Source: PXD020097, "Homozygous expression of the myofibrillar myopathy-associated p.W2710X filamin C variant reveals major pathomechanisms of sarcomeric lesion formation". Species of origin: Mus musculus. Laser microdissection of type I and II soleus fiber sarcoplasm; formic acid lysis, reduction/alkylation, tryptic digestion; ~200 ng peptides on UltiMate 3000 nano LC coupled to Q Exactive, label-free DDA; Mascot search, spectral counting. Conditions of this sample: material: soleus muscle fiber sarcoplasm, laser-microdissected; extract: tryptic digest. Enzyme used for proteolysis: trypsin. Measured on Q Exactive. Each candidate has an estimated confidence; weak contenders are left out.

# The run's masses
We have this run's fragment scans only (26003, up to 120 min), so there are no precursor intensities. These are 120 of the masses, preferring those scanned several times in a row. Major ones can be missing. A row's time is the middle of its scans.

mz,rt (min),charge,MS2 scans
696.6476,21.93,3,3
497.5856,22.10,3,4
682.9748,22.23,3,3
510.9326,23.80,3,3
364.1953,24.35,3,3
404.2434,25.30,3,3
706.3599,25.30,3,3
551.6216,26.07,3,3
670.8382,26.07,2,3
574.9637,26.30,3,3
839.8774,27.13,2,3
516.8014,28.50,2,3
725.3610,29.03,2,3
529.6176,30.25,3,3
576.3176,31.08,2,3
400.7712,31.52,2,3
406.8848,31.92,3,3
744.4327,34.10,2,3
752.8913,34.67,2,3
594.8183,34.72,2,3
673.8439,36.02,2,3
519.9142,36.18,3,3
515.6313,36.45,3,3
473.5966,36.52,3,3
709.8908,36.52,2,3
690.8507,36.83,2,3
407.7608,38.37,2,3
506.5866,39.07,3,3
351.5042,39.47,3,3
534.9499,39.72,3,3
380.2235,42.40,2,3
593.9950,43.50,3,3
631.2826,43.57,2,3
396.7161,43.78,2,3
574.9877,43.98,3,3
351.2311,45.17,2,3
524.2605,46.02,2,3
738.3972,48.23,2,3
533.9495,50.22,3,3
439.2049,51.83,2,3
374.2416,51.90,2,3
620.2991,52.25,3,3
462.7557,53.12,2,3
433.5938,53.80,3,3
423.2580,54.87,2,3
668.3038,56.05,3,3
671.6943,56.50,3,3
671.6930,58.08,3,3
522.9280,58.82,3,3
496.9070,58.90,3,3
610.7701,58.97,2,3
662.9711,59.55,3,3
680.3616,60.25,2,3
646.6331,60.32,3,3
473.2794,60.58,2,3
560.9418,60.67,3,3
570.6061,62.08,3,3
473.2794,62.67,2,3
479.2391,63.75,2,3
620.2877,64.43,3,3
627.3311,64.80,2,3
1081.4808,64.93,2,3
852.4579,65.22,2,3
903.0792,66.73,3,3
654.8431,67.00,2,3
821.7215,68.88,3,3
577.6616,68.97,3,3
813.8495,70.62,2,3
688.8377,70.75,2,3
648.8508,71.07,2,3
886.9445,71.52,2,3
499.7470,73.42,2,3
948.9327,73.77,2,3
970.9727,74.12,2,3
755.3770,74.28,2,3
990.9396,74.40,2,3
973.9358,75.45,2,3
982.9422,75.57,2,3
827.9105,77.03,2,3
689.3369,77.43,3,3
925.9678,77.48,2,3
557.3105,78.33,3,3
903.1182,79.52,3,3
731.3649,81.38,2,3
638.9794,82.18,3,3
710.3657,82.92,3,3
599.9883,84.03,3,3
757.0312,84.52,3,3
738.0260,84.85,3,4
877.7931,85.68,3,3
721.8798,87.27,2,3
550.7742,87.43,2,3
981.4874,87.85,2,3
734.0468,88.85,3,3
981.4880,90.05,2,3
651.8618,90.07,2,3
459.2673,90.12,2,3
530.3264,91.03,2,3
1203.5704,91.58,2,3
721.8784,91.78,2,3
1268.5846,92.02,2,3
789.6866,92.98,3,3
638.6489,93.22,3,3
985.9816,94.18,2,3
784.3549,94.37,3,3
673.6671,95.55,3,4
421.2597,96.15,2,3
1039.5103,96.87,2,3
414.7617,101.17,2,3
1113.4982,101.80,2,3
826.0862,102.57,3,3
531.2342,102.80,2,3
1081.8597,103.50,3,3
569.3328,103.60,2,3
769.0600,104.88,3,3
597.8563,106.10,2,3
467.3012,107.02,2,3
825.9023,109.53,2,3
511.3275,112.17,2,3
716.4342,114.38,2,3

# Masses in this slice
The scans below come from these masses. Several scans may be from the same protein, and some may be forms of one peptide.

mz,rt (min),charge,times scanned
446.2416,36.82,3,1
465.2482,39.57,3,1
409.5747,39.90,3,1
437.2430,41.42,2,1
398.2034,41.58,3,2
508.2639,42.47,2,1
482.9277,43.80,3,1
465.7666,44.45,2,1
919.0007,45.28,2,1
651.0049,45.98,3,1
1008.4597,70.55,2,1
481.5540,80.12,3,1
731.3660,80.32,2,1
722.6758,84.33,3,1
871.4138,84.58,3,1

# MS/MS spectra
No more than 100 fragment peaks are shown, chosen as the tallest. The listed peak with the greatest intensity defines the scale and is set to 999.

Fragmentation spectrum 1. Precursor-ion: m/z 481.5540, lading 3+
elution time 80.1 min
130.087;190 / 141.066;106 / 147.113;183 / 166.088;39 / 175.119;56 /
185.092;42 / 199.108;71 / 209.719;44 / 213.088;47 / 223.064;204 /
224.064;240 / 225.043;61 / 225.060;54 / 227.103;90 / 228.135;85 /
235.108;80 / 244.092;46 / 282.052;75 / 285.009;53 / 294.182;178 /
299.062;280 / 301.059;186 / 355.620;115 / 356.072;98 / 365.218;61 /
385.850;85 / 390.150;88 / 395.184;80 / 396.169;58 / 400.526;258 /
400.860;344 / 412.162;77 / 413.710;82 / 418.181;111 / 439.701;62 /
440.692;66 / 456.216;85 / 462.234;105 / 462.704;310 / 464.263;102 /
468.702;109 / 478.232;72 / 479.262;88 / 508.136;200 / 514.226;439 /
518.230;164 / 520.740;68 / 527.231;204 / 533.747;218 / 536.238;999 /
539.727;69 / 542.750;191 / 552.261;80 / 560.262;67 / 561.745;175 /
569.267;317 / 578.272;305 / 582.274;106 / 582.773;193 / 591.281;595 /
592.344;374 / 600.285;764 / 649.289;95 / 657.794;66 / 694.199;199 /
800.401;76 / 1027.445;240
Fragment ions: {"147.113": "y1+ +K", "294.182": "y2+ +F", "365.218": "y3+ +A", "479.262": "y4+ +N", "592.344": "y5+ +L", "600.285": "y10++", "400.526": "y10+++", "657.794": "y11++ +D", "244.092": "b3+ +GAD", "508.136": "b5+ +PE(+37.95)", "130.087": "y1-NH3+", "462.234": "y4-NH3+", "542.750": "y9-H2O++", "591.281": "y10-H2O++", "649.289": "y11-NH3++", "400.860": "y10+++ 13C"}
Hits:
1. GADPEETILNAFK and a calcium ion in place of two protons (+37.947 Da), position not fixed by the fragments: 0.90

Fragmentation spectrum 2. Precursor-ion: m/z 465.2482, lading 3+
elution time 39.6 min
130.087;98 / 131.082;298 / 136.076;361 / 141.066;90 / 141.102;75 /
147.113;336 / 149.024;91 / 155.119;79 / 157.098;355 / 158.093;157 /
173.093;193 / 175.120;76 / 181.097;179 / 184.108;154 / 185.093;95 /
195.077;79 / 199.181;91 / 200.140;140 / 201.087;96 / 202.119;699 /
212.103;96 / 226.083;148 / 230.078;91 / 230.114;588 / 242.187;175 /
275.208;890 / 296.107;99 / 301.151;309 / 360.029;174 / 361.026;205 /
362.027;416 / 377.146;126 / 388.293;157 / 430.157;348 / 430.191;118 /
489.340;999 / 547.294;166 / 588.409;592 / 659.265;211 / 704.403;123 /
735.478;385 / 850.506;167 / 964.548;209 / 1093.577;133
Fragment ions: {"147.113": "y1+ +K", "275.208": "y2+ +K", "388.293": "y3+ +L", "489.340": "y4+ +T", "588.409": "y5+ +V", "735.478": "y6+ +F", "850.506": "y7+ +D", "964.548": "y8+ +N", "547.294": "y9++ +E", "230.114": "b2+ +(+57.02)-TA", "301.151": "b3+ +A", "430.191": "b4+ +E", "659.265": "b6+ +ND", "130.087": "y1-NH3+", "212.103": "b2-H2O+", "131.082": "a1+", "202.119": "a2+", "173.093": "internal-AE-CO", "201.087": "internal-AE", "230.078": "internal-ND", "242.187": "internal-LK", "377.146": "internal-NDF", "430.157": "internal-AEND"}
Hits:
1. (+57.02)-TAAENDFVTLKK: 0.75

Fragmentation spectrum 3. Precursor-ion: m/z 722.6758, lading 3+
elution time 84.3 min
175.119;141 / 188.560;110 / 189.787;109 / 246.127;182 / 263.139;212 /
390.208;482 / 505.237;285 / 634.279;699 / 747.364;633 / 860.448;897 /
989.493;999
Fragment ions: {"175.119": "y1+ +R", "390.208": "y3+ +SQ", "505.237": "y4+ +D", "634.279": "y5+ +E", "747.364": "y6+ +I", "860.448": "y7+ +L", "989.493": "y8+ +E"}
Hits:
1. ASDGFC(+57.02)IAQNIELIEDSQR: 0.90

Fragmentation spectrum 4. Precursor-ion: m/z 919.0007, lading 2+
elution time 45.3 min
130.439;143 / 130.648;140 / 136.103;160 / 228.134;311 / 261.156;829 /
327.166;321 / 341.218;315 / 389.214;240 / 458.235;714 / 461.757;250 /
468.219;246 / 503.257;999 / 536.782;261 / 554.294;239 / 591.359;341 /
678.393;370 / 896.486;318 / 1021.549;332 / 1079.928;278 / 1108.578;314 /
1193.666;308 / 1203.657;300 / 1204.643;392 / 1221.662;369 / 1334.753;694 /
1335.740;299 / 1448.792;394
Fragment ions: -
Hits: none found

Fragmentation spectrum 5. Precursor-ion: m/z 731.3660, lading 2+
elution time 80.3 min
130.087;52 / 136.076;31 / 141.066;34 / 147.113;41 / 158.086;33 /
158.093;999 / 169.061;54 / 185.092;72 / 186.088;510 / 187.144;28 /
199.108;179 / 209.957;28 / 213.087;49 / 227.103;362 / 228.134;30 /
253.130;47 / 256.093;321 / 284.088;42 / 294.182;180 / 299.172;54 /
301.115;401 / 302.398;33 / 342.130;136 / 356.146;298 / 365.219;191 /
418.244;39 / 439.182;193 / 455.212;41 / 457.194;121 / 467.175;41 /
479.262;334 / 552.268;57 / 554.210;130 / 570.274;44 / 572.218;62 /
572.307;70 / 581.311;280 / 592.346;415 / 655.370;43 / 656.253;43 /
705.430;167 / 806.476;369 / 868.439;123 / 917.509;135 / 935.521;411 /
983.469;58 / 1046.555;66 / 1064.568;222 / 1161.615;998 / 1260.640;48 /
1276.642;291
Against scan 1, the neutral mass is about 19.08 Da heavier. Shared peaks include that scan's y1+, y2+, y3+, y4+ and y5+.
Fragment ions: {"147.113": "y1+ +K", "294.182": "y2+ +F", "365.219": "y3+ +A", "479.262": "y4+ +N", "592.346": "y5+ +L", "705.430": "y6+ +I", "806.476": "y7+ +T", "935.521": "y8+ +E", "1064.568": "y9+ +E", "1161.615": "y10+ +P", "581.311": "y10++", "1276.642": "y11+ +D", "186.088": "b2+ +(+57.02)-GA", "301.115": "b3+ +D", "656.253": "b6+ +PEE", "983.469": "b9+ +TIL", "130.087": "y1-NH3+", "917.509": "y8-H2O+", "1046.555": "y9-H2O+", "572.307": "y10-H2O++", "158.093": "a2+", "185.092": "internal-DP-CO", "199.108": "internal-PE-CO", "213.087": "internal-DP", "227.103": "internal-PE", "228.134": "internal-LN", "299.172": "internal-LNA", "342.130": "internal-DPE", "356.146": "internal-PEE", "457.194": "internal-PEET", "570.274": "internal-PEETI"}
Hits:
1. (+57.02)-GADPEETILNAFK: 0.70

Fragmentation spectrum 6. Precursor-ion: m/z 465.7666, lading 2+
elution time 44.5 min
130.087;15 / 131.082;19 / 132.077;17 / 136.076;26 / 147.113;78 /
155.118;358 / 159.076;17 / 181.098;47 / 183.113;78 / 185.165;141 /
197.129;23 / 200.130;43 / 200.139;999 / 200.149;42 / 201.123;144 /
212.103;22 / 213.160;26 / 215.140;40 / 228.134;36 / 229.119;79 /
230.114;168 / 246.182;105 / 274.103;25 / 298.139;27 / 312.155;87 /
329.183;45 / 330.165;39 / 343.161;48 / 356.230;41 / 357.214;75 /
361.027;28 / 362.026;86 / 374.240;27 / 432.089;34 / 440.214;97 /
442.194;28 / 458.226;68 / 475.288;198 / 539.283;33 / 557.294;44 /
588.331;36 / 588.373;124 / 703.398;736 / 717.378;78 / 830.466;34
Fragment ions: {"147.113": "y1+ +K", "246.182": "y2+ +V", "374.240": "y3+ +Q", "475.288": "y4+ +T", "588.373": "y5+ +L", "703.398": "y6+ +D", "228.134": "b2+ +(+57.02)-GI", "343.161": "b3+ +D", "557.294": "b5+ +LT", "130.087": "y1-NH3+", "356.230": "y3-H2O+", "357.214": "y3-NH3+", "539.283": "b5-H2O+", "200.139": "a2+", "197.129": "internal-LT-H2O", "201.123": "internal-ID-CO", "212.103": "internal-TQ-H2O", "215.140": "internal-LT", "229.119": "internal-ID", "230.114": "internal-TQ", "312.155": "internal-DLT-H2O", "329.183": "internal-TQV", "330.165": "internal-DLT", "458.226": "internal-DLTQ"}
Hits:
1. (+57.02)-GIDLTQVK: 0.75

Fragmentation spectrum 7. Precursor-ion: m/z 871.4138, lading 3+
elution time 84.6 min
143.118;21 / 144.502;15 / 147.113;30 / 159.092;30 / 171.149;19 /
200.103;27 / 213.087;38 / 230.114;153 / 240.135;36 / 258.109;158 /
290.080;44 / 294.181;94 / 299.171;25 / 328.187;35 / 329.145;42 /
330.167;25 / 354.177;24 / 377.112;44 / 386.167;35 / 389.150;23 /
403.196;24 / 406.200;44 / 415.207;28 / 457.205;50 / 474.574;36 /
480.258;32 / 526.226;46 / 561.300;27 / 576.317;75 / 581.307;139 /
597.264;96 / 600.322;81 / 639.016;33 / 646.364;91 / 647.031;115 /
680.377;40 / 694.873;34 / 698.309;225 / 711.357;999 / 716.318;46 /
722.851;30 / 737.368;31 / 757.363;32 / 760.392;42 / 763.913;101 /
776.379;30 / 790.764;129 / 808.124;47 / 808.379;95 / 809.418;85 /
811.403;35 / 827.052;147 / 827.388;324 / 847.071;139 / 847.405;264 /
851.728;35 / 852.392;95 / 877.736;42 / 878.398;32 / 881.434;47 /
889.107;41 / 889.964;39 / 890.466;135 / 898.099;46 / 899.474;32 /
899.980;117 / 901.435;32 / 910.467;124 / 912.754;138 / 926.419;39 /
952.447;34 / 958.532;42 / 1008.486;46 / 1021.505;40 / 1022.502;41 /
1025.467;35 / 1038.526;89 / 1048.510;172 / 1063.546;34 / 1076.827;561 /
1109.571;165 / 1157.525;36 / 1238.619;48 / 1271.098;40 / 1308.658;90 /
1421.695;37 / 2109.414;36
Fragment ions: {"147.113": "y1+ +K", "294.181": "y2+ +F", "480.258": "y3+ +W", "581.307": "y4+ +T", "680.377": "y5+ +V", "809.418": "y6+ +E", "910.467": "y7+ +T", "1038.526": "y8+ +Q", "1109.571": "y9+ +A", "1308.658": "y11+ +AQ", "258.109": "b2+ +(+57.02)-AE", "329.145": "b3+ +A", "386.167": "b4+ +G", "457.205": "b5+ +A", "716.318": "b8+ +SAT", "1021.505": "y8-NH3+", "526.226": "b6-H2O+", "597.264": "b7-H2O+", "698.309": "b8-H2O+", "230.114": "a2+", "200.103": "internal-AGA", "299.171": "internal-VAQ", "330.167": "internal-TEV", "377.112": "internal-SC(+57.02)E", "389.150": "internal-C(+57.02)EV", "159.092": "imm(W)", "1022.502": "y8-NH3+ 13C"}
Hits:
1. (+57.02)-AEAGASATLSC(+57.02)EVAQAQTEVTWFK: 0.85
2. AE(+57.02)AGASATLSC(+57.02)EVAQAQTEVTWFK: 0.05
The site of the modification is ambiguous.

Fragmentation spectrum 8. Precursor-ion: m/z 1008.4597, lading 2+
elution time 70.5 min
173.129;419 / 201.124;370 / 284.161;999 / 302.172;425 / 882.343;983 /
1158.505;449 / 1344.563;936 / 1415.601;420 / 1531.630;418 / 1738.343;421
Fragment ions: {"882.343": "y7+", "1158.505": "y9+ +YL", "1344.563": "y11+ +GE", "1415.601": "y12+ +A", "201.124": "b2+ +SL", "302.172": "b3+ +T", "284.161": "b3-H2O+", "173.129": "a2+"}
Hits:
1. SLTIADAGEYLC(+57.02)TC(+57.02)GQEK: 0.90

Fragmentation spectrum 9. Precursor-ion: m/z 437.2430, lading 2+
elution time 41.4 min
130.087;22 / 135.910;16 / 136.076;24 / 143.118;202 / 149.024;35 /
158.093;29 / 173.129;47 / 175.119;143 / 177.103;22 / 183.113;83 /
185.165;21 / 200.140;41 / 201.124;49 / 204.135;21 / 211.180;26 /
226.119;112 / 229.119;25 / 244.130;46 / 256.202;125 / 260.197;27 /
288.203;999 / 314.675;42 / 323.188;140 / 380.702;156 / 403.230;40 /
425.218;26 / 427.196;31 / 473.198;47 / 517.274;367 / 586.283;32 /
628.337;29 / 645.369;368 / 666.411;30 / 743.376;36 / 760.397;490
Fragment ions: {"175.119": "y1+ +R", "288.203": "y2+ +L", "403.230": "y3+ +D", "517.274": "y4+ +N", "645.369": "y5+ +K", "323.188": "y5++", "760.397": "y6+ +D", "380.702": "y6++", "229.119": "b2+ +ID", "586.283": "b5+ +KND", "158.093": "y1-NH3+", "628.337": "y5-NH3+", "314.675": "y5-NH3++", "743.376": "y6-NH3+", "201.124": "a2+", "244.130": "internal-DK", "473.198": "internal-DKND"}
Hits:
1. IDKNDLR: 0.99

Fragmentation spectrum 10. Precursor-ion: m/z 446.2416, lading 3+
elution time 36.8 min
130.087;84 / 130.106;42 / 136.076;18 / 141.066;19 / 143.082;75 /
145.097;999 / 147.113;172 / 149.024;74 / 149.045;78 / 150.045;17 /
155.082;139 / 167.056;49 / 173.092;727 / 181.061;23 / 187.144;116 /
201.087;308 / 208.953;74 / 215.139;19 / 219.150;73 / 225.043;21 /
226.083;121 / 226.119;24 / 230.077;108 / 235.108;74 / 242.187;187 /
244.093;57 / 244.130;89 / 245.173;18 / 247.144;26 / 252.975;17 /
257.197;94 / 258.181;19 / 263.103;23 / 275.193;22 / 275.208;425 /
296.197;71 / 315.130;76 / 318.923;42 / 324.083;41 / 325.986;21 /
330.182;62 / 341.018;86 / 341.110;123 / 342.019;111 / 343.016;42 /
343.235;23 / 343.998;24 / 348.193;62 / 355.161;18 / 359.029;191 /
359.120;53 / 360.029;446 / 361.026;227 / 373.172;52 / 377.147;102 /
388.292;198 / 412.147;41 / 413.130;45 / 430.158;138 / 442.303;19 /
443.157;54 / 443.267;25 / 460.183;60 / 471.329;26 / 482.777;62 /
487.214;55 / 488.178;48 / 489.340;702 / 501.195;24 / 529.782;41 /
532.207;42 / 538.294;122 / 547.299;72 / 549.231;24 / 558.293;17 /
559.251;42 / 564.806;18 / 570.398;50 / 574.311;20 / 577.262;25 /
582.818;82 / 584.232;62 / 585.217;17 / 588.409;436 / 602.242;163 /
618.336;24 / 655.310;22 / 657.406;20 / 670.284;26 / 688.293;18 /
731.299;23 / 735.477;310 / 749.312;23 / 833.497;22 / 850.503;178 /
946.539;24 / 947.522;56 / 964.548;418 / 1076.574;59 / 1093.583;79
Fragment ions: {"147.113": "y1+ +K", "275.208": "y2+ +K", "388.292": "y3+ +L", "489.340": "y4+ +T", "245.173": "y4++", "588.409": "y5+ +V", "735.477": "y6+ +F", "850.503": "y7+ +D", "964.548": "y8+ +N", "482.777": "y8++", "1093.583": "y9+ +E", "547.299": "y9++", "582.818": "y10++ +A", "618.336": "y11++ +A", "173.092": "b2+ +TA", "244.130": "b3+ +A", "373.172": "b4+ +E", "487.214": "b5+ +N", "602.242": "b6+ +D", "749.312": "b7+ +F", "130.087": "y1-NH3+", "257.197": "y2-H2O+", "258.181": "y2-NH3+", "471.329": "y4-H2O+", "570.398": "y5-H2O+", "946.539": "y8-H2O+", "947.522": "y8-NH3+", "538.294": "y9-H2O++", "155.082": "b2-H2O+", "226.119": "b3-H2O+", "355.161": "b4-H2O+", "584.232": "b6-H2O+", "585.217": "b6-NH3+", "731.299": "b7-H2O+", "145.097": "a2+", "143.082": "internal-AA", "187.144": "internal-TL-CO", "201.087": "internal-AE", "215.139": "internal-TL", "219.150": "internal-FV-CO", "226.083": "internal-EN-H2O", "230.077": "internal-ND", "235.108": "internal-DF-CO", "242.187": "internal-LK", "244.093": "internal-EN", "247.144": "internal-FV", "263.103": "internal-DF", "315.130": "internal-AEN", "330.182": "internal-FVT-H2O", "341.110": "internal-END-H2O", "343.235": "internal-TLK", "348.193": "internal-FVT", "359.120": "internal-END", "377.147": "internal-NDF", "430.158": "internal-AEND", "442.303": "internal-VTLK"}
Hits:
1. TAAENDFVTLKK: 0.99

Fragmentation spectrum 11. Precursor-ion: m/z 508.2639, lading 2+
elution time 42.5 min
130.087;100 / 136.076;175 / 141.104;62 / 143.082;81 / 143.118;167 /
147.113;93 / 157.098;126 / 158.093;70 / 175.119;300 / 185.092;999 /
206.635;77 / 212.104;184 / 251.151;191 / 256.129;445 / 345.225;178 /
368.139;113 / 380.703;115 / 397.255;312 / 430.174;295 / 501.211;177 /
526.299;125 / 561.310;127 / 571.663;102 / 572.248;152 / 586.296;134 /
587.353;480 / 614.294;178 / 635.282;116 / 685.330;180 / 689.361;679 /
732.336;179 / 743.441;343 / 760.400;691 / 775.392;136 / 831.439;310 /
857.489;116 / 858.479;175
Fragment ions: {"147.113": "y1+ +K", "397.255": "y3+ +HL", "526.299": "y4+ +E", "689.361": "y5+ +Y", "760.400": "y6+ +A", "380.703": "y6++", "831.439": "y7+ +A", "185.092": "b2+ +(+42.01)-AA", "256.129": "b3+ +A", "130.087": "y1-NH3+", "157.098": "a2+", "143.082": "internal-AA", "251.151": "internal-HL", "430.174": "internal-YEH", "501.211": "internal-AYEH", "136.076": "imm(Y)"}
Hits:
1. (+42.01)-AAAAYEHLK: 0.99

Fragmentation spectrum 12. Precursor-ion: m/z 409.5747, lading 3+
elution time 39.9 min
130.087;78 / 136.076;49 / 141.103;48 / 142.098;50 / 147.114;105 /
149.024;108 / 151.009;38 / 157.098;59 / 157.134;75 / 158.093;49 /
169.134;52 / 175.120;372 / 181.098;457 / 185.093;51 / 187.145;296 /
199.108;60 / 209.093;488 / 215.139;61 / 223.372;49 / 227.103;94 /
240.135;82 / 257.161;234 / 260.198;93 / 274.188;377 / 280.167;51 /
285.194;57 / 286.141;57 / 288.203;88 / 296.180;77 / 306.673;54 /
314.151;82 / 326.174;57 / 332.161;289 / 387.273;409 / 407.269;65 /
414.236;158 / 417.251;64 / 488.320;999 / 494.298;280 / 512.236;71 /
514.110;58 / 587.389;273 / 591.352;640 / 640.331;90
Fragment ions: {"175.120": "y1+ +R", "274.188": "y2+ +V", "387.273": "y3+ +I", "488.320": "y4+ +T", "587.389": "y5+ +V", "157.098": "b1+ +(+57.02)-V", "285.194": "b2+ +K", "414.236": "b3+ +E", "640.331": "b5+ +PE", "158.093": "y1-NH3+", "257.161": "y2-NH3+", "199.108": "b3-NH3++", "187.145": "internal-TI-CO", "209.093": "internal-EP-H2O", "215.139": "internal-TI", "227.103": "internal-EP", "326.174": "internal-PEV"}
Hits:
1. (+57.02)-VKEPEVTIVR: 0.80
2. VK(+57.02)EPEVTIVR: 0.05
The site of the modification is ambiguous.

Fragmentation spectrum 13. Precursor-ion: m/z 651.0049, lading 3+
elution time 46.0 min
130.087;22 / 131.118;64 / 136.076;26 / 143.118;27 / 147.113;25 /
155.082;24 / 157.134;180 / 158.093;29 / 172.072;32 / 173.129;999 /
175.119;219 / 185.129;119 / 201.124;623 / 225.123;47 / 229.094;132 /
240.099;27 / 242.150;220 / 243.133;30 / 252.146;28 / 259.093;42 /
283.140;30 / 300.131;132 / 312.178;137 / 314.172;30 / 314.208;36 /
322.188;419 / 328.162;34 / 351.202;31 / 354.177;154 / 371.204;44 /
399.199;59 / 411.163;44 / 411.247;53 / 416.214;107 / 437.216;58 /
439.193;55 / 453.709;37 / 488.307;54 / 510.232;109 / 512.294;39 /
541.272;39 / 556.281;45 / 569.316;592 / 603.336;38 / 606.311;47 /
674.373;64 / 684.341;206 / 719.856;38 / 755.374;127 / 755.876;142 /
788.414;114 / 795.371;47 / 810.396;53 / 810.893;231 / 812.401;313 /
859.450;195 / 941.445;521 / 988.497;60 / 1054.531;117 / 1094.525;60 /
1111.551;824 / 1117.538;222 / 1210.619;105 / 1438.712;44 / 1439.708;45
Fragment ions: {"175.119": "y1+ +R", "312.178": "y2+ +H", "411.247": "y3+ +V", "512.294": "y4+ +T", "569.316": "y5+ +G", "684.341": "y6+ +D", "812.401": "y7+ +Q", "941.445": "y8+ +E", "1054.531": "y9+ +L", "1111.551": "y10+ +G", "556.281": "y10++", "1210.619": "y11+ +V", "1438.712": "y14+ +GGN", "719.856": "y14++", "755.374": "y15++ +A", "201.124": "b2+ +TV", "314.208": "b3+ +L", "1439.708": "b15+", "158.093": "y1-NH3+", "795.371": "y7-NH3+", "1094.525": "y10-NH3+", "810.396": "y16-H2O++", "810.893": "y16-NH3++", "173.129": "a2+", "172.072": "internal-GN", "225.123": "internal-LE-H2O", "229.094": "internal-GGN", "242.150": "internal-LQ", "243.133": "internal-LE", "300.131": "internal-AGGN", "328.162": "internal-GGNV", "755.876": "y15++ 13C"}
Hits:
1. TVLQAGGNVGLEQDGTVHR: 0.99

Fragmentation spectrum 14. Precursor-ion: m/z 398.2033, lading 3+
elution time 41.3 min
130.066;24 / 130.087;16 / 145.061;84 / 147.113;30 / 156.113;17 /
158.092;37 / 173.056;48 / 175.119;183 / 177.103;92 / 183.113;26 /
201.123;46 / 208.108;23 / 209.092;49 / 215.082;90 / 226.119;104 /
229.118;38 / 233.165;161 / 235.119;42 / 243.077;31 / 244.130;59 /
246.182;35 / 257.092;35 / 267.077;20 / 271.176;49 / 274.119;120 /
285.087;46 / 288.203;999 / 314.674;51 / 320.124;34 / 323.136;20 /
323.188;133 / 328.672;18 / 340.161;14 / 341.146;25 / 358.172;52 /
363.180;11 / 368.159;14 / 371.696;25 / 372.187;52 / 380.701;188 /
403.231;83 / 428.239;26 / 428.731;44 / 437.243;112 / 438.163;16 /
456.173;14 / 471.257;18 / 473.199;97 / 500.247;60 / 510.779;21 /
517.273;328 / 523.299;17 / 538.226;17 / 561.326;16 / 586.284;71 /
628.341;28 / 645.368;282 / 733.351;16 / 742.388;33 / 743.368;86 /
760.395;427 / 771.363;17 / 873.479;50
Against scan 9, this peptide measures about 319.12 Da heavier. Shared peaks include scan 9's y1+, y2+, y3+, y4+, y5+, y5++, y6+ and y6++.
Fragment ions: {"175.119": "y1+ +R", "288.203": "y2+ +L", "403.231": "y3+ +D", "517.273": "y4+ +N", "645.368": "y5+ +K", "323.188": "y5++", "760.395": "y6+ +D", "380.701": "y6++", "873.479": "y7+ +I", "437.243": "y7++", "510.779": "y8++ +F", "173.056": "b2+ +DG", "320.124": "b3+ +F", "158.092": "y1-NH3+", "271.176": "y2-NH3+", "500.247": "y4-NH3+", "628.341": "y5-NH3+", "314.674": "y5-NH3++", "742.388": "y6-H2O+", "743.368": "y6-NH3+", "371.696": "y6-H2O++", "372.187": "y6-NH3++", "428.239": "y7-H2O++", "428.731": "y7-NH3++", "145.061": "a2+", "201.123": "internal-ID-CO", "229.118": "internal-ID", "244.130": "internal-DK", "358.172": "internal-DKN", "471.257": "internal-IDKN", "473.199": "internal-DKND"}
Hits:
1. DGFIDKNDLR: 0.99

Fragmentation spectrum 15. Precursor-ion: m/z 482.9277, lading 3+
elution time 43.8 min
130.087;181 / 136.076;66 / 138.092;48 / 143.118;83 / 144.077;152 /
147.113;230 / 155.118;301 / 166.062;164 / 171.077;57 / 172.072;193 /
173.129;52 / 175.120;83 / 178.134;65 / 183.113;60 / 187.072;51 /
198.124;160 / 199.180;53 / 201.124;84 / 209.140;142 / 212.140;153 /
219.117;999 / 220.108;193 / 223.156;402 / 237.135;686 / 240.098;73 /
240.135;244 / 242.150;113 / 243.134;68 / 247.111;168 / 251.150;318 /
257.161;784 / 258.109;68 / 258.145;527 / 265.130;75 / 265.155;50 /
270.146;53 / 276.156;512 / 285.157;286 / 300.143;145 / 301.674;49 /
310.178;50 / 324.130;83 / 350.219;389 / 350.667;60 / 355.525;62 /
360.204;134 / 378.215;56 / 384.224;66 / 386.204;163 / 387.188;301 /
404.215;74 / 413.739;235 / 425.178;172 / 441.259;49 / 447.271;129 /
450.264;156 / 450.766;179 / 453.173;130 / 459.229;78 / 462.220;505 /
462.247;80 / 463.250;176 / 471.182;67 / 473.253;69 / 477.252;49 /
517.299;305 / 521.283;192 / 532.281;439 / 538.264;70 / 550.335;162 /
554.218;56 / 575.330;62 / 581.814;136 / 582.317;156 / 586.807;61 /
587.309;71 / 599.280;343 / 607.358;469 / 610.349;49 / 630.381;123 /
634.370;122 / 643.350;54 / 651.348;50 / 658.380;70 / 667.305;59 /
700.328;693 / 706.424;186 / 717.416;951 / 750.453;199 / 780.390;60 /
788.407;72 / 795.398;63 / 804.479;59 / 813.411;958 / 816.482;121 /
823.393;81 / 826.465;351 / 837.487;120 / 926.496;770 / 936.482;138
Fragment ions: {"147.113": "y1+ +K", "276.156": "y2+ +E", "462.220": "y4+ +GE", "599.280": "y5+ +H", "300.143": "y5++", "700.328": "y6+ +T", "350.667": "y6++", "813.411": "y7+ +I", "926.496": "y8+ +I", "532.281": "y9++ +H", "581.814": "y10++ +V", "172.072": "b1+ +(+57.02)-N", "285.157": "b2+ +L", "384.224": "b3+ +V", "521.283": "b4+ +H", "634.370": "b5+ +I", "130.087": "y1-NH3+", "258.145": "y2-H2O+", "387.188": "y3-H2O+", "795.398": "y7-H2O+", "144.077": "a1+", "257.161": "a2+", "477.252": "precursor-NH3+++", "324.130": "internal-HGE", "350.219": "internal-LVH", "425.178": "internal-THGE", "453.173": "internal-HGEE", "582.317": "y10++ 13C"}
Hits:
1. (+57.02)-NLVHIITHGEEK: 0.90

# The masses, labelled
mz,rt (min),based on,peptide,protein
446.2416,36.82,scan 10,TAAENDFVTLKK,"KRT2 of Homo sapiens (or a close relative), a contaminant"
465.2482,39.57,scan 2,(+57.02)-TAAENDFVTLKK (uncertain),"KRT2 of Homo sapiens (or a close relative), a contaminant, if the peptide is right"
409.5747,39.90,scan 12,(+57.02)-VKEPEVTIVR (site uncertain),Obscn
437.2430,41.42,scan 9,IDKNDLR,Myl2
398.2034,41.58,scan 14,DGFIDKNDLR,Myl2
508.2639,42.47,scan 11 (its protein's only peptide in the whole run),(+42.01)-AAAAYEHLK,Sacm1l (rests on one peptide)
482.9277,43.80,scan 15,(+57.02)-NLVHIITHGEEK,Myl2
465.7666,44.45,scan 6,(+57.02)-GIDLTQVK (uncertain),"Dlat, if the peptide is right"
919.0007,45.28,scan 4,not assigned,-
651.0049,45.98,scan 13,TVLQAGGNVGLEQDGTVHR,Obscn
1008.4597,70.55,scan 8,SLTIADAGEYLC(+57.02)TC(+57.02)GQEK,Obscn
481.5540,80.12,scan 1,GADPEETILNAFK + a calcium ion in place of two protons (+37.947 Da) (site open),Myl2
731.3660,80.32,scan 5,(+57.02)-GADPEETILNAFK (uncertain),"Myl2, if the peptide is right"
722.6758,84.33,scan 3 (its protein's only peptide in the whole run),ASDGFC(+57.02)IAQNIELIEDSQR,Ly6c1 (or a close relative) (rests on one peptide)
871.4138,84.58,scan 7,(+57.02)-AEAGASATLSC(+57.02)EVAQAQTEVTWFK (site uncertain),Obscn

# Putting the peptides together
- Scans 1, 9, 14 and 15: 4 peptides of Myosin regulatory light chain 2, ventricular/cardiac muscle isoform (Myl2, P51667). These scans cover residues 41-50, 92-104 and 154-165 of its 166 residues. Scan 5 may belong here too.
- Scans 7, 8, 12 and 13: 4 peptides of Obscurin (Obscn, A2AAJ9). These scans cover residues 967-990, 2849-2867, 3853-3870 and 5099-5108 of its 8886 residues.